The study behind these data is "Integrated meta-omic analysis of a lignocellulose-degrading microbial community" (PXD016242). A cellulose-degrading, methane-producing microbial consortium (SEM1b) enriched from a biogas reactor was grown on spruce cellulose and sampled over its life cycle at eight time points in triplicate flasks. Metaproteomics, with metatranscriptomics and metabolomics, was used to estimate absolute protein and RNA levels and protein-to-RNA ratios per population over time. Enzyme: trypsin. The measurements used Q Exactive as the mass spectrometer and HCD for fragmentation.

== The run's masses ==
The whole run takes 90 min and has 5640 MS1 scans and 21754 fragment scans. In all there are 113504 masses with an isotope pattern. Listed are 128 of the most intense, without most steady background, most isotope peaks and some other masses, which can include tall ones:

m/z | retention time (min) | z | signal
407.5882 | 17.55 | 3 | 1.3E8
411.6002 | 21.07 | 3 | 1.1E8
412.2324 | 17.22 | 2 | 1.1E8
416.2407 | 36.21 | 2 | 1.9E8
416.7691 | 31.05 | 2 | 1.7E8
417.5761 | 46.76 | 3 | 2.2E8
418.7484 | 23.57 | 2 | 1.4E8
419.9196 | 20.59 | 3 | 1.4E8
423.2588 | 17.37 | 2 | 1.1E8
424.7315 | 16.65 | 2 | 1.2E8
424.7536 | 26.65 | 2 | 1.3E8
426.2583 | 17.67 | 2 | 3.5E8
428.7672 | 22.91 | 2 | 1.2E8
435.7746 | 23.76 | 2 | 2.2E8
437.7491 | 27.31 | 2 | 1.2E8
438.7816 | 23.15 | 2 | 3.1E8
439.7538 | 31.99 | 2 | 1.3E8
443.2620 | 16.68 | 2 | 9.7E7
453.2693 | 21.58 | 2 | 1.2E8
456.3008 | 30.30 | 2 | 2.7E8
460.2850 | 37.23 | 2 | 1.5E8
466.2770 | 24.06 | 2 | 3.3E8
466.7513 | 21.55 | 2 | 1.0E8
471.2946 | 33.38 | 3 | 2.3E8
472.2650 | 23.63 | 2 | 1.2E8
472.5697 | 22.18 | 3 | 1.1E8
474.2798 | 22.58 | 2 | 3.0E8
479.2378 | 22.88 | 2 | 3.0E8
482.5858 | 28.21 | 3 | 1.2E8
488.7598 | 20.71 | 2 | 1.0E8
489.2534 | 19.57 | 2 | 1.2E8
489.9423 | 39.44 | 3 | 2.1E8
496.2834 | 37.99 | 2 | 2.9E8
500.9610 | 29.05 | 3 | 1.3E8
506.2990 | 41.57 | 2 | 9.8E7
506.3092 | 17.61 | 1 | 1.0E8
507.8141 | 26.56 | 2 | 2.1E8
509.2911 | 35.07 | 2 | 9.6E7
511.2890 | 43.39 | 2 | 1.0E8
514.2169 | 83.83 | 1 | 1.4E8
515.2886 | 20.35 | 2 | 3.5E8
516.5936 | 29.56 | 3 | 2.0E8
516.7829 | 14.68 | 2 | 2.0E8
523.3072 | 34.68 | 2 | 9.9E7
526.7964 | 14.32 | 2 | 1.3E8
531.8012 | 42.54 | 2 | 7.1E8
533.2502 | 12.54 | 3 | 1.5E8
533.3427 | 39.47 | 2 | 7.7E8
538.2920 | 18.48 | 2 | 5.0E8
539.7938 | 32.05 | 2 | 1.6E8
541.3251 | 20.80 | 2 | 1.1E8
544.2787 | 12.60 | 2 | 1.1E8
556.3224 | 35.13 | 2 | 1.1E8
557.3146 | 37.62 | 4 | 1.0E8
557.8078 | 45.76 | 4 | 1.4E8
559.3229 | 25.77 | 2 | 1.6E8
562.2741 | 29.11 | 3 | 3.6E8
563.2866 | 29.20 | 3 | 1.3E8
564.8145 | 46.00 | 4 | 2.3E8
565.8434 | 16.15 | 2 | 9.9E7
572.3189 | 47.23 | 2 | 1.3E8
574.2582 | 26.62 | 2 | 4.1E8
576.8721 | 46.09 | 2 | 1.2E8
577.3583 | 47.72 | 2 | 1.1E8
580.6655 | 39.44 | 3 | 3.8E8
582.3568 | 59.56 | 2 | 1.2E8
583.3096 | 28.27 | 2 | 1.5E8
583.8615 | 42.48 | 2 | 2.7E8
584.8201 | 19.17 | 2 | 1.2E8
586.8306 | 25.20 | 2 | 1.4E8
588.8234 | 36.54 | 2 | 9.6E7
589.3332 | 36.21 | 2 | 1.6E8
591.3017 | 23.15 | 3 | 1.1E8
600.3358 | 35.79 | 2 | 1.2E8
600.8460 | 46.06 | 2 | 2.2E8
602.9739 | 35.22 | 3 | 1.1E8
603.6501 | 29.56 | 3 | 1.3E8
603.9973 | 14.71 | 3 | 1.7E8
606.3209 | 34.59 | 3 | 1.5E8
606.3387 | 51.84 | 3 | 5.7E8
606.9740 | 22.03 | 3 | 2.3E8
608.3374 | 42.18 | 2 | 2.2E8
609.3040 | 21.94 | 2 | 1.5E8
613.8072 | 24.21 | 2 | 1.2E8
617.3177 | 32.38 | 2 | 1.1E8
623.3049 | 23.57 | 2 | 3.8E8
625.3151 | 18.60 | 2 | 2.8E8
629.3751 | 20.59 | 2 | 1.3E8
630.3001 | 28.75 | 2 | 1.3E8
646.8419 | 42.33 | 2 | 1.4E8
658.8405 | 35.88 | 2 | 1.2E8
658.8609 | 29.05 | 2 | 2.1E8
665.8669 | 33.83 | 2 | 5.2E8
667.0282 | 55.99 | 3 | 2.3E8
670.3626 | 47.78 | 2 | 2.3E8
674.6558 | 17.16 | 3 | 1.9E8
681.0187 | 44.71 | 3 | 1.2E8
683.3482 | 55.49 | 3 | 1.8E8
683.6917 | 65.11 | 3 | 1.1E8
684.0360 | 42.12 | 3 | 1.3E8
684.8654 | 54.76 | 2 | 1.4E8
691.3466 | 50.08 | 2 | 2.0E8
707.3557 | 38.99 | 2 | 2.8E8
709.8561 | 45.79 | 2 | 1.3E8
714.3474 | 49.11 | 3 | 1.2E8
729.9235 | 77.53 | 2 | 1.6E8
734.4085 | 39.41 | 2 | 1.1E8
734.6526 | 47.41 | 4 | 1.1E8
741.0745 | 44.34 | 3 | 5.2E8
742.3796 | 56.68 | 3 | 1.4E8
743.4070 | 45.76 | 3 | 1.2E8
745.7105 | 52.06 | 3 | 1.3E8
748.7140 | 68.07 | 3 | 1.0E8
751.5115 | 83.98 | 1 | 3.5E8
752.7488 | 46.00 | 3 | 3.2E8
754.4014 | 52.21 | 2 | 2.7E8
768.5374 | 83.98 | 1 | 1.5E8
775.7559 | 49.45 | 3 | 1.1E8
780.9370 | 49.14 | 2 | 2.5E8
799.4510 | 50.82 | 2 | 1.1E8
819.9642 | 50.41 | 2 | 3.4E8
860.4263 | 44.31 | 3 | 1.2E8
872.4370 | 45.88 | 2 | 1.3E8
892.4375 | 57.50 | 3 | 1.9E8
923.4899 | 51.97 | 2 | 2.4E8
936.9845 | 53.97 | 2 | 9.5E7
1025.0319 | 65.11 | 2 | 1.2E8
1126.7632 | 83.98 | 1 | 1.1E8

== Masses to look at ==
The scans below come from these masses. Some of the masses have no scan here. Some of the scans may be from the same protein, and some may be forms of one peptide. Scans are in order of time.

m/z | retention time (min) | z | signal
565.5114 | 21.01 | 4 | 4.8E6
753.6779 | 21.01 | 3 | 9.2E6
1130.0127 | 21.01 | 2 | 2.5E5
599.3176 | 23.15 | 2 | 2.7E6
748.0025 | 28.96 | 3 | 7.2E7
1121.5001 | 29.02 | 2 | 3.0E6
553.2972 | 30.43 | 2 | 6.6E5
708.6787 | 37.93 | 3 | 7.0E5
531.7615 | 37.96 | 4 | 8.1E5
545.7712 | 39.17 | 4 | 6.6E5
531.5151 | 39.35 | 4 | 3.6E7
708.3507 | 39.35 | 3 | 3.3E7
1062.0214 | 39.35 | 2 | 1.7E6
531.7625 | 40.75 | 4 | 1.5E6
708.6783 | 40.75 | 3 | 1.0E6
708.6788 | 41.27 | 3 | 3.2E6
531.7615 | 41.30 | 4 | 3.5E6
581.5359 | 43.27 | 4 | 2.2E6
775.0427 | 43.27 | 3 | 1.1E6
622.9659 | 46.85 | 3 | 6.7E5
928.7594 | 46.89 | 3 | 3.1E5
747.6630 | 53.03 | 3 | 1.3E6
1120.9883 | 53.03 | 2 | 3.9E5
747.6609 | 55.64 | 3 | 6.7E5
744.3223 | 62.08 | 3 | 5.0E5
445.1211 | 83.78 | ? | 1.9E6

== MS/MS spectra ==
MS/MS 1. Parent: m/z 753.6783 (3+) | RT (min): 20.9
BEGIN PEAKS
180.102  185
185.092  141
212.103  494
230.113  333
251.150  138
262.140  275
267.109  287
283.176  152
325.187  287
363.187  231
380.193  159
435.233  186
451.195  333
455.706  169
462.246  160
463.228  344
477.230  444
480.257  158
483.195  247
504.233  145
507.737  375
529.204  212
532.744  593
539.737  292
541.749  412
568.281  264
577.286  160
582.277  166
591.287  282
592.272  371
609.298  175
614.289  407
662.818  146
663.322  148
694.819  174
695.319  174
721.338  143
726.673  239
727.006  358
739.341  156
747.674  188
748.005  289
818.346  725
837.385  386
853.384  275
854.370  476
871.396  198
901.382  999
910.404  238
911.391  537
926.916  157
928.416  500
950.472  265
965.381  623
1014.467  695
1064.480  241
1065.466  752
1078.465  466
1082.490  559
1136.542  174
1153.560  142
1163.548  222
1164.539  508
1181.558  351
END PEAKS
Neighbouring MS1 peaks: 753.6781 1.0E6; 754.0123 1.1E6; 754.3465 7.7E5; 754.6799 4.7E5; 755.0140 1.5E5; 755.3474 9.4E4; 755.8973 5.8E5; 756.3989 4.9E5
Sequences that fit:
1. QTIHEFDGPGVIM(ox)GM(ox)HNTDK: 99%
Source protein: Isocitrate dehydrogenase [NADP] (Cthe_0285, A3DC45, Acetivibrio thermocellus)
Fragment assignments: 262.140: y2, 363.187: y3, 477.230: y4, 614.289: y5, 818.346: y7, 965.381: y8, 483.195: y8++, 1078.465: y9, 539.737: y9++, 694.819: y13++, 230.113: b2, 480.257: b4, 609.298: b5, 871.396: b7, 928.416: b8, 1082.490: b10, 541.749: b10++, 1181.558: b11, 591.287: b11++, 721.338: b13++, 901.382: y8-CH4SO, 451.195: y8-CH4SO++, 1014.467: y9-CH4SO, 507.737: y9-CH4SO++, 662.818: y13-CH4SO++, 212.103: b2-H2O, 325.187: b3-H2O, 462.246: b4-H2O, 463.228: b4-NH3, 592.272: b5-NH3, 739.341: b6-NH3, 853.384: b7-H2O, 854.370: b7-NH3, 910.404: b8-H2O, 911.391: b8-NH3, 455.706: b8-H2O++, 504.233: b9-H2O++, 1064.480: b10-H2O, 1065.466: b10-NH3, 532.744: b10-H2O++, 1163.548: b11-H2O, 1164.539: b11-NH3, 582.277: b11-H2O++, 1153.560: a11, 747.674: prec-H2O+++, 748.005: prec-NH3+++, 251.150: int(IH), 267.109: int(HE), 380.193: int(IHE), 529.204: int(HEFD), 663.322: y13-CH4SO++ isotope, 695.319: y13++ isotope

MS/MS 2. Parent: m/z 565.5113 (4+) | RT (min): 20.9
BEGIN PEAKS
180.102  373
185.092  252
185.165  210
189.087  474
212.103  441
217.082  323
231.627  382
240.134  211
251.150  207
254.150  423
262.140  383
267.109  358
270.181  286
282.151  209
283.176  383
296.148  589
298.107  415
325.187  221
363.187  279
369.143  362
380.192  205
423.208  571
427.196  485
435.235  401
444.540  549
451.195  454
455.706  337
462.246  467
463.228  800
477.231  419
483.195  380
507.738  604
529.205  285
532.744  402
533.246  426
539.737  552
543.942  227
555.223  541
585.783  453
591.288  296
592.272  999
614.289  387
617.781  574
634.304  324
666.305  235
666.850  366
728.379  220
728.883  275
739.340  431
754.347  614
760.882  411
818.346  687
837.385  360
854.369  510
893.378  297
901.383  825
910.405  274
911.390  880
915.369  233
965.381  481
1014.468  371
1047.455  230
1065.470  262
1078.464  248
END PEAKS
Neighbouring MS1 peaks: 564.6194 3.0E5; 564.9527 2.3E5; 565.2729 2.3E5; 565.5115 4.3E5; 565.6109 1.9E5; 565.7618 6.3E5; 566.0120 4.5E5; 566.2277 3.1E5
Same neutral mass as scan 1, in a different charge state and at about the same time. The peaks in common include that scan's y3, y4, y5, y7, y8, y8++, y9 and y9++.
Sequences that fit:
1. QTIHEFDGPGVIM(ox)GM(ox)HNTDK: 90%
Source protein: Isocitrate dehydrogenase [NADP] (Cthe_0285, A3DC45, Acetivibrio thermocellus)
Fragment assignments: 262.140: y2, 363.187: y3, 477.231: y4, 614.289: y5, 818.346: y7, 965.381: y8, 483.195: y8++, 1078.464: y9, 539.737: y9++, 617.781: y11++, 666.305: y12++, 444.540: y12+++, 591.288: b11++, 754.347: y7-CH4SO, 901.383: y8-CH4SO, 451.195: y8-CH4SO++, 1014.468: y9-CH4SO, 507.738: y9-CH4SO++, 585.783: y11-CH4SO++, 634.304: y12-CH4SO++, 212.103: b2-H2O, 325.187: b3-H2O, 462.246: b4-H2O, 463.228: b4-NH3, 231.627: b4-H2O++, 592.272: b5-NH3, 296.148: b5-H2O++, 739.340: b6-NH3, 854.369: b7-NH3, 427.196: b7-H2O++, 910.405: b8-H2O, 911.390: b8-NH3, 455.706: b8-H2O++, 1065.470: b10-NH3, 532.744: b10-H2O++, 189.087: int(TD-CO), 217.082: int(TD), 251.150: int(IH), 254.150: int(PGV), 267.109: int(HE), 270.181: int(GVI), 380.192: int(IHE), 529.205: int(HEFD), 533.246: b10-H2O++ isotope

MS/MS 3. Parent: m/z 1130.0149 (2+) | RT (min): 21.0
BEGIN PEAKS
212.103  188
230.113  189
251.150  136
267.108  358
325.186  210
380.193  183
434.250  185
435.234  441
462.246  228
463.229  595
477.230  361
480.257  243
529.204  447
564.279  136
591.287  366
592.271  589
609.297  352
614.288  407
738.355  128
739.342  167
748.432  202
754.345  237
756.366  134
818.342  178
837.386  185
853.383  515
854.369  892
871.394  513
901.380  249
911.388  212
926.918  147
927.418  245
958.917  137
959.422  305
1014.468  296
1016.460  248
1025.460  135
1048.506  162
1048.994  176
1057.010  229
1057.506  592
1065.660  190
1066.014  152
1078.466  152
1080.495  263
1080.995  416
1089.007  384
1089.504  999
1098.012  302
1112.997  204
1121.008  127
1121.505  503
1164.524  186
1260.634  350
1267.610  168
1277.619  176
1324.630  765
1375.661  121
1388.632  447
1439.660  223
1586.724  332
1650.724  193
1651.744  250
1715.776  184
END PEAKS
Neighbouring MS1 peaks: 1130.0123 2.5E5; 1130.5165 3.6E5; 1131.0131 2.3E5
Same neutral mass as scan 2, in a different charge state and at about the same time. Shared peaks include scan 2's b11++, y4, y5, y7 and y9.
Sequences that fit:
1. QTIHEFDGPGVIM(ox)GM(ox)HNTDK: 99%
Source protein: Isocitrate dehydrogenase [NADP] (Cthe_0285, A3DC45, Acetivibrio thermocellus)
Fragment assignments: 477.230: y4, 614.288: y5, 818.342: y7, 1078.466: y9, 1388.632: y13, 1650.724: y15, 958.917: y17++, 230.113: b2, 480.257: b4, 609.297: b5, 756.366: b6, 871.394: b7, 1025.460: b9, 591.287: b11++, 754.345: y7-CH4SO, 901.380: y8-CH4SO, 1014.468: y9-CH4SO, 1267.610: y12-CH4SO, 1324.630: y13-CH4SO, 1439.660: y14-CH4SO, 1586.724: y15-CH4SO, 1715.776: y16-CH4SO, 926.918: y17-CH4SO++, 212.103: b2-H2O, 325.186: b3-H2O, 462.246: b4-H2O, 463.229: b4-NH3, 592.271: b5-NH3, 738.355: b6-H2O, 739.342: b6-NH3, 853.383: b7-H2O, 854.369: b7-NH3, 911.388: b8-NH3, 1164.524: b11-NH3, 1277.619: b12-NH3, 1098.012: prec-CH4SO++, 1121.008: prec-H2O++, 1121.505: prec-NH3++, 251.150: int(IH), 267.108: int(HE), 380.193: int(IHE), 529.204: int(HEFD), 927.418: y17-CH4SO++ isotope, 959.422: y17++ isotope

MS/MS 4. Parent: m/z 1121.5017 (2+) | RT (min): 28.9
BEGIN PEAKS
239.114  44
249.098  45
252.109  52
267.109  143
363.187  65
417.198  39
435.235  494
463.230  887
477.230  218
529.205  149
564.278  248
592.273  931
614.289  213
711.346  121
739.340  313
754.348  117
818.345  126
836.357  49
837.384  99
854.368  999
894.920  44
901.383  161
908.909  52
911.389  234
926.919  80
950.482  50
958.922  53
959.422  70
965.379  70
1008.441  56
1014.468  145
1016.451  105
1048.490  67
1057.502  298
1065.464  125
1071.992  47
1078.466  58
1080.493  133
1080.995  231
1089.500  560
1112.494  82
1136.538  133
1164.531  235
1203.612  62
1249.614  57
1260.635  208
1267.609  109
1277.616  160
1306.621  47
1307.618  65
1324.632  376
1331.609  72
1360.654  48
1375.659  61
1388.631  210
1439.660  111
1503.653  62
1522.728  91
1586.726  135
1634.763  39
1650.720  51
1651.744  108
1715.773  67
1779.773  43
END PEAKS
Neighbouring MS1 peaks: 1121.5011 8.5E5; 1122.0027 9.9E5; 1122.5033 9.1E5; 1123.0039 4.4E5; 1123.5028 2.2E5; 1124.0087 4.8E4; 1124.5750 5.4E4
Against scan 1, the neutral mass is about 17.02 Da lighter. The peaks in common include that scan's y3, y4, y5, y7, y8 and y9. Moved by the same mass: scan 1's b4 to 463.230, b5 to 592.273, b7 to 854.368, b8 to 911.389, b10 to 1065.464.
Sequences that fit:
1. (pyro)-QTIHEFDGPGVIM(ox)GM(ox)HNTDK: 99%
Source protein: Isocitrate dehydrogenase [NADP] (Cthe_0285, A3DC45, Acetivibrio thermocellus)
Fragment assignments: 363.187: y3, 477.230: y4, 614.289: y5, 818.345: y7, 965.379: y8, 1078.466: y9, 1331.609: y12, 1388.631: y13, 1503.653: y14, 1650.720: y15, 1779.773: y16, 958.922: y17++, 463.230: b4, 592.273: b5, 739.340: b6, 854.368: b7, 911.389: b8, 1008.441: b9, 1065.464: b10, 1164.531: b11, 1277.616: b12, 754.348: y7-CH4SO, 901.383: y8-CH4SO, 1014.468: y9-CH4SO, 1267.609: y12-CH4SO, 1324.632: y13-CH4SO, 1439.660: y14-CH4SO, 1586.726: y15-CH4SO, 1715.773: y16-CH4SO, 926.919: y17-CH4SO++, 836.357: b7-H2O, 1360.654: b13-CH4SO, 435.235: a4, 564.278: a5, 711.346: a6, 1136.538: a11, 1249.614: a12, 1089.500: prec-CH4SO++, 1112.494: prec-H2O++, 239.114: int(HE-CO), 249.098: int(HE-H2O), 252.109: int(HN), 267.109: int(HE), 529.205: int(HEFD), 959.422: y17++ isotope

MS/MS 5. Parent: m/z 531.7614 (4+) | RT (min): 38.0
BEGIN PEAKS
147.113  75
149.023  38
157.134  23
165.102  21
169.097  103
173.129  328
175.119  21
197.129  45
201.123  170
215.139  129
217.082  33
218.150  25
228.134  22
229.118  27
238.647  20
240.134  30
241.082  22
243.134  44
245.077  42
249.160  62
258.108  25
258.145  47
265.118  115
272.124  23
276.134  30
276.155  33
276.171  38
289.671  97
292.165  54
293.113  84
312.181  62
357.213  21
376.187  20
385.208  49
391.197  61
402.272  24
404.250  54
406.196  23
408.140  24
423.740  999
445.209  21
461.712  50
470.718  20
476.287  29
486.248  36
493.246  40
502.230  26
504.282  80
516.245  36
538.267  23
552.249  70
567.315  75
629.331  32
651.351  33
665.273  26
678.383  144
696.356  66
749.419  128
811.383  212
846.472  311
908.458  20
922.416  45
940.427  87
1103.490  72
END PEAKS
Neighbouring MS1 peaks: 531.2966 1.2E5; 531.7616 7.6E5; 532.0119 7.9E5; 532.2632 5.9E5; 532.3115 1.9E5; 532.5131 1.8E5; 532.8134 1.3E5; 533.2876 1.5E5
Sequences that fit:
1. FKDIFQEIYEN(deam)EYKEK: 99%
Source protein: Isocitrate dehydrogenase [NADP] (Cthe_0285, A3DC45, Acetivibrio thermocellus)
Fragment assignments: 147.113: y1, 276.155: y2, 404.250: y3, 567.315: y4, 696.356: y5, 811.383: y6, 406.196: y6++, 940.427: y7, 470.718: y7++, 1103.490: y8, 552.249: y8++, 276.171: b2, 391.197: b3, 504.282: b4, 651.351: b5, 908.458: b7, 258.145: y2-H2O, 922.416: y7-H2O, 461.712: y7-H2O++, 476.287: a4, 357.213: int(KDI), 376.187: int(DIF), 408.140: int(YEN(deam))

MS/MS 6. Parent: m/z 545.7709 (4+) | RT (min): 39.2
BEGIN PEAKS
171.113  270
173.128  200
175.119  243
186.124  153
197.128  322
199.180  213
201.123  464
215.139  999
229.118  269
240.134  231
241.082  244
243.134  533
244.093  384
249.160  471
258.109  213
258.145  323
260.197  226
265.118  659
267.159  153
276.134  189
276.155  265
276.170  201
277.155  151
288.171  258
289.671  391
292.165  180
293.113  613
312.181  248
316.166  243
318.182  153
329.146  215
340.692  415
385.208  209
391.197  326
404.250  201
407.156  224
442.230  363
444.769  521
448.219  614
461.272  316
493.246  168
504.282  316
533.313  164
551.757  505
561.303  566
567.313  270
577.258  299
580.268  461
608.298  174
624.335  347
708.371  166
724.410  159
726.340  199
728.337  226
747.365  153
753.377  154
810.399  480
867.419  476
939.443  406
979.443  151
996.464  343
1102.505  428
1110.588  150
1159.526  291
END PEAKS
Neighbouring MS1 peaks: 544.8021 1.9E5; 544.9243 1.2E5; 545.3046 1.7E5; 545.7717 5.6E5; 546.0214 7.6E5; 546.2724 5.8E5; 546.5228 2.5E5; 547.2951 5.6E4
Compared with scan 5, the neutral mass is about 56.04 Da heavier. The peaks in common include scan 5's y2, y3 and y4.
Sequences that fit:
1. (cam)-FKDIFQEIYENEYKEK: 55%
2. FK(cam)DIFQEIYENEYKEK: 10%
3. FKD(cam)IFQEIYENEYKEK: 5%
Source protein: Isocitrate dehydrogenase [NADP] (Cthe_0285, A3DC45, Acetivibrio thermocellus), if the peptide is right
Fragment assignments (first sequence): 276.155: y2, 404.250: y3, 567.313: y4, 810.399: y6, 939.443: y7, 1102.505: y8, 551.757: y8++, 608.298: y9++, 448.219: b3, 561.303: b4, 708.371: b5, 258.145: y2-H2O, 728.337: y11-NH3++, 316.166: b2-NH3, 407.156: int(YEN), 504.282: int(KDIF)

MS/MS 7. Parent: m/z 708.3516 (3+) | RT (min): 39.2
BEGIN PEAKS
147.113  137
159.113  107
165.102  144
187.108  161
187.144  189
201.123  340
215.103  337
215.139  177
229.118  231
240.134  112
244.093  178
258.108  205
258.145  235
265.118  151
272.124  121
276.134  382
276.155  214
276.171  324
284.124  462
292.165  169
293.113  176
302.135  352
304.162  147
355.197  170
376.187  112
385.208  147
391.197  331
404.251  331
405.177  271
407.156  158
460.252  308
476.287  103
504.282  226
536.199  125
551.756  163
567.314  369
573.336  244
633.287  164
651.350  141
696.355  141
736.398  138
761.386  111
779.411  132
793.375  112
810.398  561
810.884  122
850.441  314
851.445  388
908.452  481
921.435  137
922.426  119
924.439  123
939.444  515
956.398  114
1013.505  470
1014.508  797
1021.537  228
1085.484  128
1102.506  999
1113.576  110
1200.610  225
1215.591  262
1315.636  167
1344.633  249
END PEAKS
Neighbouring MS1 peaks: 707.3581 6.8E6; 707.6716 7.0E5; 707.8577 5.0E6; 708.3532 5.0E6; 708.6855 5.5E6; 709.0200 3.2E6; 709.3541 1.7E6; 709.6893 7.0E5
Against scan 5, this peptide measures about 0.98 Da lighter. The peaks in common include that scan's b4, b5, b7, y1, y2, y3, y4 and y5. Shifted by that mass, divided by the ion's charge: scan 5's y6 to 810.398, y7 to 939.444, y8 to 1102.506, y8++ to 551.756.
Sequences that fit:
1. FKDIFQEIYENEYKEK: 99%
Source protein: Isocitrate dehydrogenase [NADP] (Cthe_0285, A3DC45, Acetivibrio thermocellus)
Fragment assignments: 147.113: y1, 276.155: y2, 404.251: y3, 567.314: y4, 696.355: y5, 810.398: y6, 939.444: y7, 1102.506: y8, 551.756: y8++, 1215.591: y9, 1344.633: y10, 276.171: b2, 391.197: b3, 504.282: b4, 651.350: b5, 779.411: b6, 908.452: b7, 1021.537: b8, 924.439: b14++, 258.145: y2-H2O, 793.375: y6-NH3, 921.435: y7-H2O, 1085.484: y8-NH3, 476.287: a4, 201.123: int(DI-CO), 229.118: int(DI), 244.093: int(EN), 258.108: int(QE), 265.118: int(YE-CO), 276.134: int(FQ), 292.165: int(YK), 293.113: int(YE), 376.187: int(DIF), 405.177: int(FQE), 407.156: int(YEN), 536.199: int(YENE)
Probable co-eluting peptide: VDSVYNYLGVRE (2+), giving 215.103: b2, 302.135: b3, 304.162: y2, 460.252: y4, 573.336: y5, 736.398: y6, 850.441: y7, 1013.505: y8

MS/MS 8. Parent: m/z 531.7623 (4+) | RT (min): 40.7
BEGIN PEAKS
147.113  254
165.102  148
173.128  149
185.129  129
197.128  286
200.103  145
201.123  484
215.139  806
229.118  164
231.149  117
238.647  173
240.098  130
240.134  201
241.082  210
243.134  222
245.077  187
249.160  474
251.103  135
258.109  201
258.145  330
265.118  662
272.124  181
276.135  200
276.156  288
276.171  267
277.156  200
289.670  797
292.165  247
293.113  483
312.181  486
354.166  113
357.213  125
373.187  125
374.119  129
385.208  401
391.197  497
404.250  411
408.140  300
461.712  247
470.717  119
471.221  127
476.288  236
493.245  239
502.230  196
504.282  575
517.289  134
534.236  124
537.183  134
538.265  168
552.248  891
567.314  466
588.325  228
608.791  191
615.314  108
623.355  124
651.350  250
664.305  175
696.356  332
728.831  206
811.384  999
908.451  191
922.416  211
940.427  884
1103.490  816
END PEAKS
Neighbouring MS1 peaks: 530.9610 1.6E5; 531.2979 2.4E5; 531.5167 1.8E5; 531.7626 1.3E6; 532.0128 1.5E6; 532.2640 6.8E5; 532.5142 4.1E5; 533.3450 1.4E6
The same precursor as scan 5, but 3 min later. The peaks in common include that scan's y3, y4, y5, y6, y7, y7++, y8 and y8++.
Sequences that fit:
1. FKDIFQEIYEN(deam)EYKEK: 99%
Source protein: Isocitrate dehydrogenase [NADP] (Cthe_0285, A3DC45, Acetivibrio thermocellus)
Fragment assignments: 147.113: y1, 276.156: y2, 404.250: y3, 567.314: y4, 696.356: y5, 811.384: y6, 940.427: y7, 470.717: y7++, 1103.490: y8, 552.248: y8++, 608.791: y9++, 276.171: b2, 391.197: b3, 504.282: b4, 651.350: b5, 908.451: b7, 258.145: y2-H2O, 922.416: y7-H2O, 461.712: y7-H2O++, 664.305: y10-H2O++, 728.831: y11-NH3++, 373.187: b3-H2O, 476.288: a4, 623.355: a5, 201.123: int(DI-CO), 215.139: int(EI-CO), 229.118: int(DI), 240.098: int(QE-H2O), 243.134: int(EI), 245.077: int(EN(deam)), 249.160: int(IY-CO), 258.109: int(QE), 265.118: int(YE-CO), 276.135: int(FQ), 277.156: int(IY), 292.165: int(YK), 293.113: int(YE), 357.213: int(KDI), 374.119: int(EN(deam)E), 408.140: int(YEN(deam)), 537.183: int(YEN(deam)E), 471.221: y7++ isotope

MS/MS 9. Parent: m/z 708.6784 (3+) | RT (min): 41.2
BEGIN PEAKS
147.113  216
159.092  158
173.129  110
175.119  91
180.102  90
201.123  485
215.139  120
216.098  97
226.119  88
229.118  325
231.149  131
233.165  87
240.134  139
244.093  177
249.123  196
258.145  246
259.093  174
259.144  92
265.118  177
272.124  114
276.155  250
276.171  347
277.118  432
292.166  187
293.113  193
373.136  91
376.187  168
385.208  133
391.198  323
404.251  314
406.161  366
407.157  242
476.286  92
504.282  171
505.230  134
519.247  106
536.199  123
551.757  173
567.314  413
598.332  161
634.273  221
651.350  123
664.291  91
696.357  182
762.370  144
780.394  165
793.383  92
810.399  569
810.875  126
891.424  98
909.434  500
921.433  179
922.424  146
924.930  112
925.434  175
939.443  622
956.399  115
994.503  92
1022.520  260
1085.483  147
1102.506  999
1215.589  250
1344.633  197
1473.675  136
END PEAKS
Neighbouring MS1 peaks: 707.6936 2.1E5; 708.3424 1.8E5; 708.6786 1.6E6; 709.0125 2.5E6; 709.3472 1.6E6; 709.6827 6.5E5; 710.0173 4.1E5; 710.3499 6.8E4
The same neutral mass as scan 5, in a different charge state, but 3 min later. A modification may sit on another residue here, which would move the fragments between the two sites. Recurring here: that scan's b3, b4, b5, y1, y2, y3, y4 and y5.
Sequences that fit:
1. FKDIFQ(deam)EIYENEYKEK: 99%
Source protein: Isocitrate dehydrogenase [NADP] (Cthe_0285, A3DC45, Acetivibrio thermocellus)
Fragment assignments: 147.113: y1, 276.155: y2, 404.251: y3, 567.314: y4, 696.357: y5, 810.399: y6, 939.443: y7, 1102.506: y8, 551.757: y8++, 1215.589: y9, 1344.633: y10, 1473.675: y11, 810.875: y12++, 276.171: b2, 391.198: b3, 504.282: b4, 651.350: b5, 780.394: b6, 909.434: b7, 1022.520: b8, 924.930: b14++, 258.145: y2-H2O, 921.433: y7-H2O, 922.424: y7-NH3, 1085.483: y8-NH3, 259.144: b2-NH3, 891.424: b7-H2O, 476.286: a4, 201.123: int(DI-CO), 216.098: int(EN-CO), 229.118: int(DI), 244.093: int(EN), 249.123: int(FQ(deam)-CO), 259.093: int(Q(deam)E), 265.118: int(YE-CO), 277.118: int(FQ(deam)), 292.166: int(YK), 293.113: int(YE), 373.136: int(ENE), 376.187: int(DIF), 406.161: int(FQ(deam)E), 407.157: int(YEN), 505.230: int(DIFQ(deam)), 519.247: int(IFQ(deam)E), 536.199: int(YENE), 925.434: b14++ isotope

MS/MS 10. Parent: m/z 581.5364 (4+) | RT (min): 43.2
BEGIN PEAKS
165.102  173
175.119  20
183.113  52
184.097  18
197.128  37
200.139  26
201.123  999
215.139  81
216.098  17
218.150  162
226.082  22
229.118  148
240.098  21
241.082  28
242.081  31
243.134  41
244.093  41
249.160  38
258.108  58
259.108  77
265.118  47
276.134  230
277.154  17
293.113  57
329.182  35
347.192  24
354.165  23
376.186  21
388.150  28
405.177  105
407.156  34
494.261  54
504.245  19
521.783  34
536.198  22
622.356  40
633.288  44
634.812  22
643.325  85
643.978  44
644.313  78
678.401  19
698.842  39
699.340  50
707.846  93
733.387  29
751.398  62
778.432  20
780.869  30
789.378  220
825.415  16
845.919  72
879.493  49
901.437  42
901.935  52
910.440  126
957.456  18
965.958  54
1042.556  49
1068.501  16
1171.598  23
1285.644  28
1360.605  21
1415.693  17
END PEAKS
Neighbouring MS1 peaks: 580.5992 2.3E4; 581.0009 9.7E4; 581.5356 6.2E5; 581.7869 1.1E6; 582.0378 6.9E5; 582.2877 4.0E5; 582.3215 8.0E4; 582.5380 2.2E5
Sequences that fit:
1. DIFQEIYENEYKEKFEAK: 99%
Source protein: Isocitrate dehydrogenase [NADP] (Cthe_0285, A3DC45, Acetivibrio thermocellus)
Fragment assignments: 218.150: y2, 347.192: y3, 494.261: y4, 622.356: y5, 751.398: y6, 879.493: y7, 1042.556: y8, 521.783: y8++, 1171.598: y9, 1285.644: y10, 643.325: y10++, 707.846: y11++, 789.378: y12++, 845.919: y13++, 910.440: y14++, 229.118: b2, 376.186: b3, 504.245: b4, 633.288: b5, 200.139: y2-H2O, 329.182: y3-H2O, 733.387: y6-H2O, 634.812: y10-NH3++, 698.842: y11-H2O++, 699.340: y11-NH3++, 780.869: y12-NH3++, 901.437: y14-H2O++, 901.935: y14-NH3++, 965.958: y15-NH3++, 201.123: a2, 215.139: int(EI-CO), 216.098: int(EN-CO), 226.082: int(EN-H2O), 240.098: int(QE-H2O), 243.134: int(EI), 244.093: int(EN), 249.160: int(IY-CO), 258.108: int(QE), 265.118: int(YE-CO), 276.134: int(FQ), 277.154: int(IY), 293.113: int(YE), 405.177: int(FQE), 407.156: int(YEN), 536.198: int(YENE)

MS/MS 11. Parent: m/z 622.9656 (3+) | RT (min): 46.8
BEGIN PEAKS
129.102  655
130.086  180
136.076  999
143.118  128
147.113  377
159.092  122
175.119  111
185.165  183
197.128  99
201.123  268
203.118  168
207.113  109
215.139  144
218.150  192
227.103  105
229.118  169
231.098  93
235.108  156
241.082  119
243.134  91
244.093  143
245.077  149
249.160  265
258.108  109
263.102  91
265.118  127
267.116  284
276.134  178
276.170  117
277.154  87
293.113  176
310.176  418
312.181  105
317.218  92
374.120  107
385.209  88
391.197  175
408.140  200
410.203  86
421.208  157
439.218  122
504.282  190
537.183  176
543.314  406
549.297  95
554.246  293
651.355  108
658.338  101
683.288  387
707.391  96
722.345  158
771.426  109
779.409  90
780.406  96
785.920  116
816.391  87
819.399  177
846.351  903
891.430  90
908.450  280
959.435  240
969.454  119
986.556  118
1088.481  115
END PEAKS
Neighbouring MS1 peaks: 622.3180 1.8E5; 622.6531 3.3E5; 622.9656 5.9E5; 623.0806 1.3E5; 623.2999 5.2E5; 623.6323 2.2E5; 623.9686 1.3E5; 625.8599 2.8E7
Compared with scan 9, this peptide measures about 257.14 Da lighter. Shared peaks include scan 9's b2, b3, b4, b5 and y1. Shifted by that mass: scan 9's y4 to 310.176 (y2 here), y5 to 439.218 (y3 here).
Sequences that fit:
1. FKDIFQEIYEN(deam)EYK: 99%
Source protein: Isocitrate dehydrogenase [NADP] (Cthe_0285, A3DC45, Acetivibrio thermocellus)
Fragment assignments: 147.113: y1, 310.176: y2, 439.218: y3, 554.246: y4, 683.288: y5, 846.351: y6, 959.435: y7, 1088.481: y8, 276.170: b2, 391.197: b3, 504.282: b4, 651.355: b5, 779.409: b6, 908.450: b7, 129.102: y1-H2O, 130.086: y1-NH3, 421.208: y3-H2O, 891.430: b7-NH3, 201.123: int(DI-CO), 215.139: int(EI-CO), 229.118: int(DI), 243.134: int(EI), 245.077: int(EN(deam)), 249.160: int(IY-CO), 258.108: int(QE), 265.118: int(YE-CO), 276.134: int(FQ), 277.154: int(IY), 293.113: int(YE), 374.120: int(EN(deam)E), 408.140: int(YEN(deam)), 537.183: int(YEN(deam)E), 136.076: imm(Y)

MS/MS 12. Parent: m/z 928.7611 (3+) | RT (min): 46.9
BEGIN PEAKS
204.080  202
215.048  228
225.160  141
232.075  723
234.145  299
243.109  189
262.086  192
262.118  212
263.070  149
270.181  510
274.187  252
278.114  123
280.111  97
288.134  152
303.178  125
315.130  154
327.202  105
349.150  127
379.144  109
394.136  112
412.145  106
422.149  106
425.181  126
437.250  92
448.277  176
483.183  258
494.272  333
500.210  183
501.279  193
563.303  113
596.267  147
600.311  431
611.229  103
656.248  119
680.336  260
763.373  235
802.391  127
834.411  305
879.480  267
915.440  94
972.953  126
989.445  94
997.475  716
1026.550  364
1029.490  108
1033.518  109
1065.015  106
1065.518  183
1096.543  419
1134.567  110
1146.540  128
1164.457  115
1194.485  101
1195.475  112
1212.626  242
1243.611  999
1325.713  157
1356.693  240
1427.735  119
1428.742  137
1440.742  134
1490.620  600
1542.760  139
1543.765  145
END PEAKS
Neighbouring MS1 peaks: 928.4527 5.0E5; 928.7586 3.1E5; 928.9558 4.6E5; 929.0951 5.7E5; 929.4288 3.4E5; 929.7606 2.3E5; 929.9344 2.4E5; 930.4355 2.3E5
Sequences that fit:
1. AC(cam)FNYALDM(ox)NQDLWFSTKDTISK: 99%
Source protein: Isocitrate dehydrogenase [NADP] (Cthe_0285, A3DC45, Acetivibrio thermocellus)
Fragment assignments: 234.145: y2, 448.277: y4, 563.303: y5, 879.480: y8, 1026.550: y9, 1212.626: y10, 1325.713: y11, 1440.742: y12, 915.440: y15++, 972.953: y16++, 1029.490: y17++, 1065.015: y18++, 1146.540: y19++, 232.075: b2, 379.144: b3, 656.248: b5, 204.080: a2, 349.150: int(NYA), 422.149: int(C(cam)FN), 425.181: int(FNY), 1065.518: y18++ isotope

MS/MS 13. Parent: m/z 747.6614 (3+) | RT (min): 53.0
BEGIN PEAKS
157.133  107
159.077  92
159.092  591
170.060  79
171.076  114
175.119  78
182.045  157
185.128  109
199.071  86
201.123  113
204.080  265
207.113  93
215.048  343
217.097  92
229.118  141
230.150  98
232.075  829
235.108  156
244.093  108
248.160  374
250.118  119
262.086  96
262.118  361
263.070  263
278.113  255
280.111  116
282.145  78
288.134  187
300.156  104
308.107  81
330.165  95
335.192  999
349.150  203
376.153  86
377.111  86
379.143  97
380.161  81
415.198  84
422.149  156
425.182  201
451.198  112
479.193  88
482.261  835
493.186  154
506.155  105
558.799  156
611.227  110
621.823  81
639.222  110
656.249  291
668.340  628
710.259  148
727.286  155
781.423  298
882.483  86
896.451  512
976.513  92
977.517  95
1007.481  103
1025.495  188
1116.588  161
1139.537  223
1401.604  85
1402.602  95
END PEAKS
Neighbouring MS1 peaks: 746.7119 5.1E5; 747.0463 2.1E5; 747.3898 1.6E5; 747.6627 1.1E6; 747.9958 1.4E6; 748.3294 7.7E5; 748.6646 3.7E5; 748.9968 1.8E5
Against scan 12, this peptide measures about 543.30 Da lighter. Shared peaks include scan 12's b2, b3 and b5.
Sequences that fit:
1. AC(cam)FNYALDM(ox)NQ(deam)DLWFSTK: 95%
Source protein: Isocitrate dehydrogenase [NADP] (Cthe_0285, A3DC45, Acetivibrio thermocellus)
Fragment assignments: 248.160: y2, 335.192: y3, 482.261: y4, 668.340: y5, 781.423: y6, 896.451: y7, 1025.495: y8, 1139.537: y9, 1401.604: y11, 232.075: b2, 379.143: b3, 493.186: b4, 656.249: b5, 727.286: b6, 230.150: y2-H2O, 1007.481: y8-H2O, 639.222: b5-NH3, 710.259: b6-NH3, 204.080: a2, 157.133: int(AL-CO), 185.128: int(AL), 201.123: int(LD-CO), 207.113: int(YA-CO), 229.118: int(LD), 235.108: int(YA), 244.093: int(NQ(deam)), 250.118: int(NY-CO), 262.086: int(M(ox)N), 262.118: int(FN), 263.070: int(DM(ox)), 278.113: int(NY), 280.111: int(C(cam)F-CO), 300.156: int(ALD), 308.107: int(C(cam)F), 349.150: int(NYA), 376.153: int(LDM(ox)), 377.111: int(DM(ox)N), 415.198: int(DLW), 422.149: int(C(cam)FN), 425.182: int(FNY), 506.155: int(DM(ox)NQ(deam)), 1402.602: y11 isotope

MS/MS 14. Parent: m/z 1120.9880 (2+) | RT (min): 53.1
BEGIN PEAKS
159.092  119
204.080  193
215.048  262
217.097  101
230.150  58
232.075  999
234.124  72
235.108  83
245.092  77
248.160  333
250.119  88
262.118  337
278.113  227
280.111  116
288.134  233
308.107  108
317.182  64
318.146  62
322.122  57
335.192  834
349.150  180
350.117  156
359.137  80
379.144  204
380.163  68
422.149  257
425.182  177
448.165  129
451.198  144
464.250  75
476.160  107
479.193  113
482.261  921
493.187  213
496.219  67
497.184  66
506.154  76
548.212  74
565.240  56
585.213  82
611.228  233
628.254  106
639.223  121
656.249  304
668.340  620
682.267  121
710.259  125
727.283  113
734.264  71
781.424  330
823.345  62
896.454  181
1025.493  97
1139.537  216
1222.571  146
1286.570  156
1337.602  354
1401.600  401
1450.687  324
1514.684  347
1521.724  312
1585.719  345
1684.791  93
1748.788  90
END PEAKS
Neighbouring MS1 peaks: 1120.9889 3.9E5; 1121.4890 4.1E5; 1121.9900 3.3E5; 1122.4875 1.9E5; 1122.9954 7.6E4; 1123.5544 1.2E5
Same neutral mass as scan 13, at another charge and at about the same time. Recurring here: that scan's y3, y4, y5, y6, y7, y8, y9 and y11.
Sequences that fit:
1. AC(cam)FNYALDM(ox)NQ(deam)DLWFSTK: 95%
Source protein: Isocitrate dehydrogenase [NADP] (Cthe_0285, A3DC45, Acetivibrio thermocellus)
Fragment assignments: 248.160: y2, 335.192: y3, 482.261: y4, 668.340: y5, 781.424: y6, 896.454: y7, 1025.493: y8, 1139.537: y9, 1286.570: y10, 1401.600: y11, 1514.684: y12, 1585.719: y13, 1748.788: y14, 232.075: b2, 379.144: b3, 493.187: b4, 656.249: b5, 727.283: b6, 230.150: y2-H2O, 317.182: y3-H2O, 464.250: y4-H2O, 1222.571: y10-CH4SO, 1337.602: y11-CH4SO, 1450.687: y12-CH4SO, 1521.724: y13-CH4SO, 1684.791: y14-CH4SO, 476.160: b4-NH3, 639.223: b5-NH3, 710.259: b6-NH3, 823.345: b7-NH3, 204.080: a2, 628.254: a5, 234.124: int(FN-CO), 235.108: int(YA), 250.119: int(NY-CO), 262.118: int(FN), 278.113: int(NY), 280.111: int(C(cam)F-CO), 308.107: int(C(cam)F), 349.150: int(NYA), 422.149: int(C(cam)FN), 425.182: int(FNY), 496.219: int(FNYA), 506.154: int(DM(ox)NQ(deam)), 585.213: int(C(cam)FNY), 159.092: imm(W)

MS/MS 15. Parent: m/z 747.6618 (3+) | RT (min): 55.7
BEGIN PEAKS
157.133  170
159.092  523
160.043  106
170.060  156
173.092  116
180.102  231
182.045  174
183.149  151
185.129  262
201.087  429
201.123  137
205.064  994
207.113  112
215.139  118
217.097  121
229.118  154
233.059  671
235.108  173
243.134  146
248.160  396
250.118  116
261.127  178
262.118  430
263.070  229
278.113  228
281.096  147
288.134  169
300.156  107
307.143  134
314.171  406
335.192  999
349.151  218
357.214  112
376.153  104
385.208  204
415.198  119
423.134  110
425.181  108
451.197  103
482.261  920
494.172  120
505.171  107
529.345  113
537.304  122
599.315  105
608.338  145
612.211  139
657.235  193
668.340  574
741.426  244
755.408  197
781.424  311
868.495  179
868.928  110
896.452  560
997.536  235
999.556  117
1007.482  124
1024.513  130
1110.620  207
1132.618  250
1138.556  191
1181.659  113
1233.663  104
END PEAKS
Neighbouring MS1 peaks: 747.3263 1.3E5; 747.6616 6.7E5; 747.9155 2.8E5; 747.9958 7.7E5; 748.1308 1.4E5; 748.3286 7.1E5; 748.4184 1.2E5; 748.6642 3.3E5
Sequences that fit:
1. AC(cam)FN(deam)YALDM(ox)NQDLWFSTK: 40%
Source protein: Isocitrate dehydrogenase [NADP] (Cthe_0285, A3DC45, Acetivibrio thermocellus), if the peptide is right
Fragment assignments: 248.160: y2, 335.192: y3, 482.261: y4, 668.340: y5, 781.424: y6, 896.452: y7, 1024.513: y8, 1138.556: y9, 494.172: b4, 657.235: b5, 1007.482: y8-NH3, 300.156: int(ALD), 376.153: int(LDM(ox)), 415.198: int(DLW), 423.134: int(C(cam)FN(deam)), 505.171: int(DM(ox)NQ)

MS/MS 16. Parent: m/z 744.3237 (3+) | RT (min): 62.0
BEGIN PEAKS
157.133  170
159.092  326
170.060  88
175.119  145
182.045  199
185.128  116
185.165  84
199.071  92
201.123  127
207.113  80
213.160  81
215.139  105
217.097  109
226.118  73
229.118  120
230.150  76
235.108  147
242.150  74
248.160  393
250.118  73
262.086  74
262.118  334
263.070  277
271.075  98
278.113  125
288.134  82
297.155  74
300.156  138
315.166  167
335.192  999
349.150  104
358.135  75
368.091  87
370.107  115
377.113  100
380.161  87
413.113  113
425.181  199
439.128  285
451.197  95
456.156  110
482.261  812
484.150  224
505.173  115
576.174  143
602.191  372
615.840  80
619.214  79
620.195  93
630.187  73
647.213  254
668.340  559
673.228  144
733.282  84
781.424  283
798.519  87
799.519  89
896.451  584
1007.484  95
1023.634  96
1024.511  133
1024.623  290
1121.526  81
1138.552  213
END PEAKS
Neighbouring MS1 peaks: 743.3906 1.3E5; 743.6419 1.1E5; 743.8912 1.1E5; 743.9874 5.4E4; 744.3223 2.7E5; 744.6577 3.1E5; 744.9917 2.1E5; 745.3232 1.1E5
Relative to scan 14, the neutral mass is about 10.01 Da lighter. The peaks in common include that scan's y2, y3, y4, y5, y6 and y7.
Sequences that fit:
1. AC(triox)FNYALDM(ox)NQDLWFSTK: 85%
Source protein: Isocitrate dehydrogenase [NADP] (Cthe_0285, A3DC45, Acetivibrio thermocellus)
Fragment assignments: 248.160: y2, 335.192: y3, 482.261: y4, 668.340: y5, 781.424: y6, 896.451: y7, 1024.511: y8, 1138.552: y9, 370.107: b3, 484.150: b4, 647.213: b5, 230.150: y2-H2O, 1007.484: y8-NH3, 1121.526: y9-NH3, 630.187: b5-NH3, 456.156: a4, 619.214: a5, 157.133: int(AL-CO), 185.128: int(AL), 201.123: int(LD-CO), 207.113: int(YA-CO), 229.118: int(LD), 235.108: int(YA), 250.118: int(NY-CO), 262.086: int(M(ox)N), 262.118: int(FN), 263.070: int(DM(ox)), 278.113: int(NY), 300.156: int(ALD), 349.150: int(NYA), 358.135: int(NQD), 377.113: int(DM(ox)N), 413.113: int(C(triox)FN), 425.181: int(FNY), 505.173: int(DM(ox)NQ), 576.174: int(C(triox)FNY)

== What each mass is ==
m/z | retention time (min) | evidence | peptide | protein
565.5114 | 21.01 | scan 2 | QTIHEFDGPGVIM(ox)GM(ox)HNTDK | Isocitrate dehydrogenase [NADP] (A3DC45)
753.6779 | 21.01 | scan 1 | QTIHEFDGPGVIM(ox)GM(ox)HNTDK | Isocitrate dehydrogenase [NADP] (A3DC45)
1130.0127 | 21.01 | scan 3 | QTIHEFDGPGVIM(ox)GM(ox)HNTDK | Isocitrate dehydrogenase [NADP] (A3DC45)
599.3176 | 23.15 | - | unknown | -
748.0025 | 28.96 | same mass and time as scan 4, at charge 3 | (pyro)-QTIHEFDGPGVIM(ox)GM(ox)HNTDK | Isocitrate dehydrogenase [NADP] (A3DC45)
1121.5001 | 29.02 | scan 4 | (pyro)-QTIHEFDGPGVIM(ox)GM(ox)HNTDK | Isocitrate dehydrogenase [NADP] (A3DC45)
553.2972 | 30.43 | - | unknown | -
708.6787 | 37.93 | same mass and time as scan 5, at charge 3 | FKDIFQEIYEN(deam)EYKEK | Isocitrate dehydrogenase [NADP] (A3DC45)
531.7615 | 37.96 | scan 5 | FKDIFQEIYEN(deam)EYKEK | Isocitrate dehydrogenase [NADP] (A3DC45)
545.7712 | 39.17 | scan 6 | (cam)-FKDIFQEIYENEYKEK (uncertain) | Isocitrate dehydrogenase [NADP] (A3DC45), if the peptide is right
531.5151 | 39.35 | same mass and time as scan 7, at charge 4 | FKDIFQEIYENEYKEK | Isocitrate dehydrogenase [NADP] (A3DC45)
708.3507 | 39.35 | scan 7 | FKDIFQEIYENEYKEK | Isocitrate dehydrogenase [NADP] (A3DC45)
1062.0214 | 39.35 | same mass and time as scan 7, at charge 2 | FKDIFQEIYENEYKEK | Isocitrate dehydrogenase [NADP] (A3DC45)
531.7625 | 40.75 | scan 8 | FKDIFQEIYEN(deam)EYKEK | Isocitrate dehydrogenase [NADP] (A3DC45)
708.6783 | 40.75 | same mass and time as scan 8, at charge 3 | FKDIFQEIYEN(deam)EYKEK | Isocitrate dehydrogenase [NADP] (A3DC45)
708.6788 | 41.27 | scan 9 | FKDIFQ(deam)EIYENEYKEK | Isocitrate dehydrogenase [NADP] (A3DC45)
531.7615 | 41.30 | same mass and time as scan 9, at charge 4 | FKDIFQ(deam)EIYENEYKEK | Isocitrate dehydrogenase [NADP] (A3DC45)
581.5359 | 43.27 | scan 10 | DIFQEIYENEYKEKFEAK | Isocitrate dehydrogenase [NADP] (A3DC45)
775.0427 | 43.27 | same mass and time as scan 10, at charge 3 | DIFQEIYENEYKEKFEAK | Isocitrate dehydrogenase [NADP] (A3DC45)
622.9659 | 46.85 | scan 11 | FKDIFQEIYEN(deam)EYK | Isocitrate dehydrogenase [NADP] (A3DC45)
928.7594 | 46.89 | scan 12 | AC(cam)FNYALDM(ox)NQDLWFSTKDTISK | Isocitrate dehydrogenase [NADP] (A3DC45)
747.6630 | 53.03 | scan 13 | AC(cam)FNYALDM(ox)NQ(deam)DLWFSTK | Isocitrate dehydrogenase [NADP] (A3DC45)
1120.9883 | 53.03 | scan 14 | AC(cam)FNYALDM(ox)NQ(deam)DLWFSTK | Isocitrate dehydrogenase [NADP] (A3DC45)
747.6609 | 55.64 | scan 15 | AC(cam)FN(deam)YALDM(ox)NQDLWFSTK (only a guess) | Isocitrate dehydrogenase [NADP] (A3DC45), if the peptide is right
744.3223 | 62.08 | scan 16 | AC(triox)FNYALDM(ox)NQDLWFSTK | Isocitrate dehydrogenase [NADP] (A3DC45)
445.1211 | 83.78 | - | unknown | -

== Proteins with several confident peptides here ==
- Scans 1, 2, 3, 4, 5, 7, 8, 9, 10, 11, 12, 13, 14 and 16: 6 peptides of Isocitrate dehydrogenase [NADP] (Cthe_0285, A3DC45, Acetivibrio thermocellus). These scans cover residues 166-185, 193-215 and 221-240 of its 402 residues. Scans 6 and 15 may belong here too.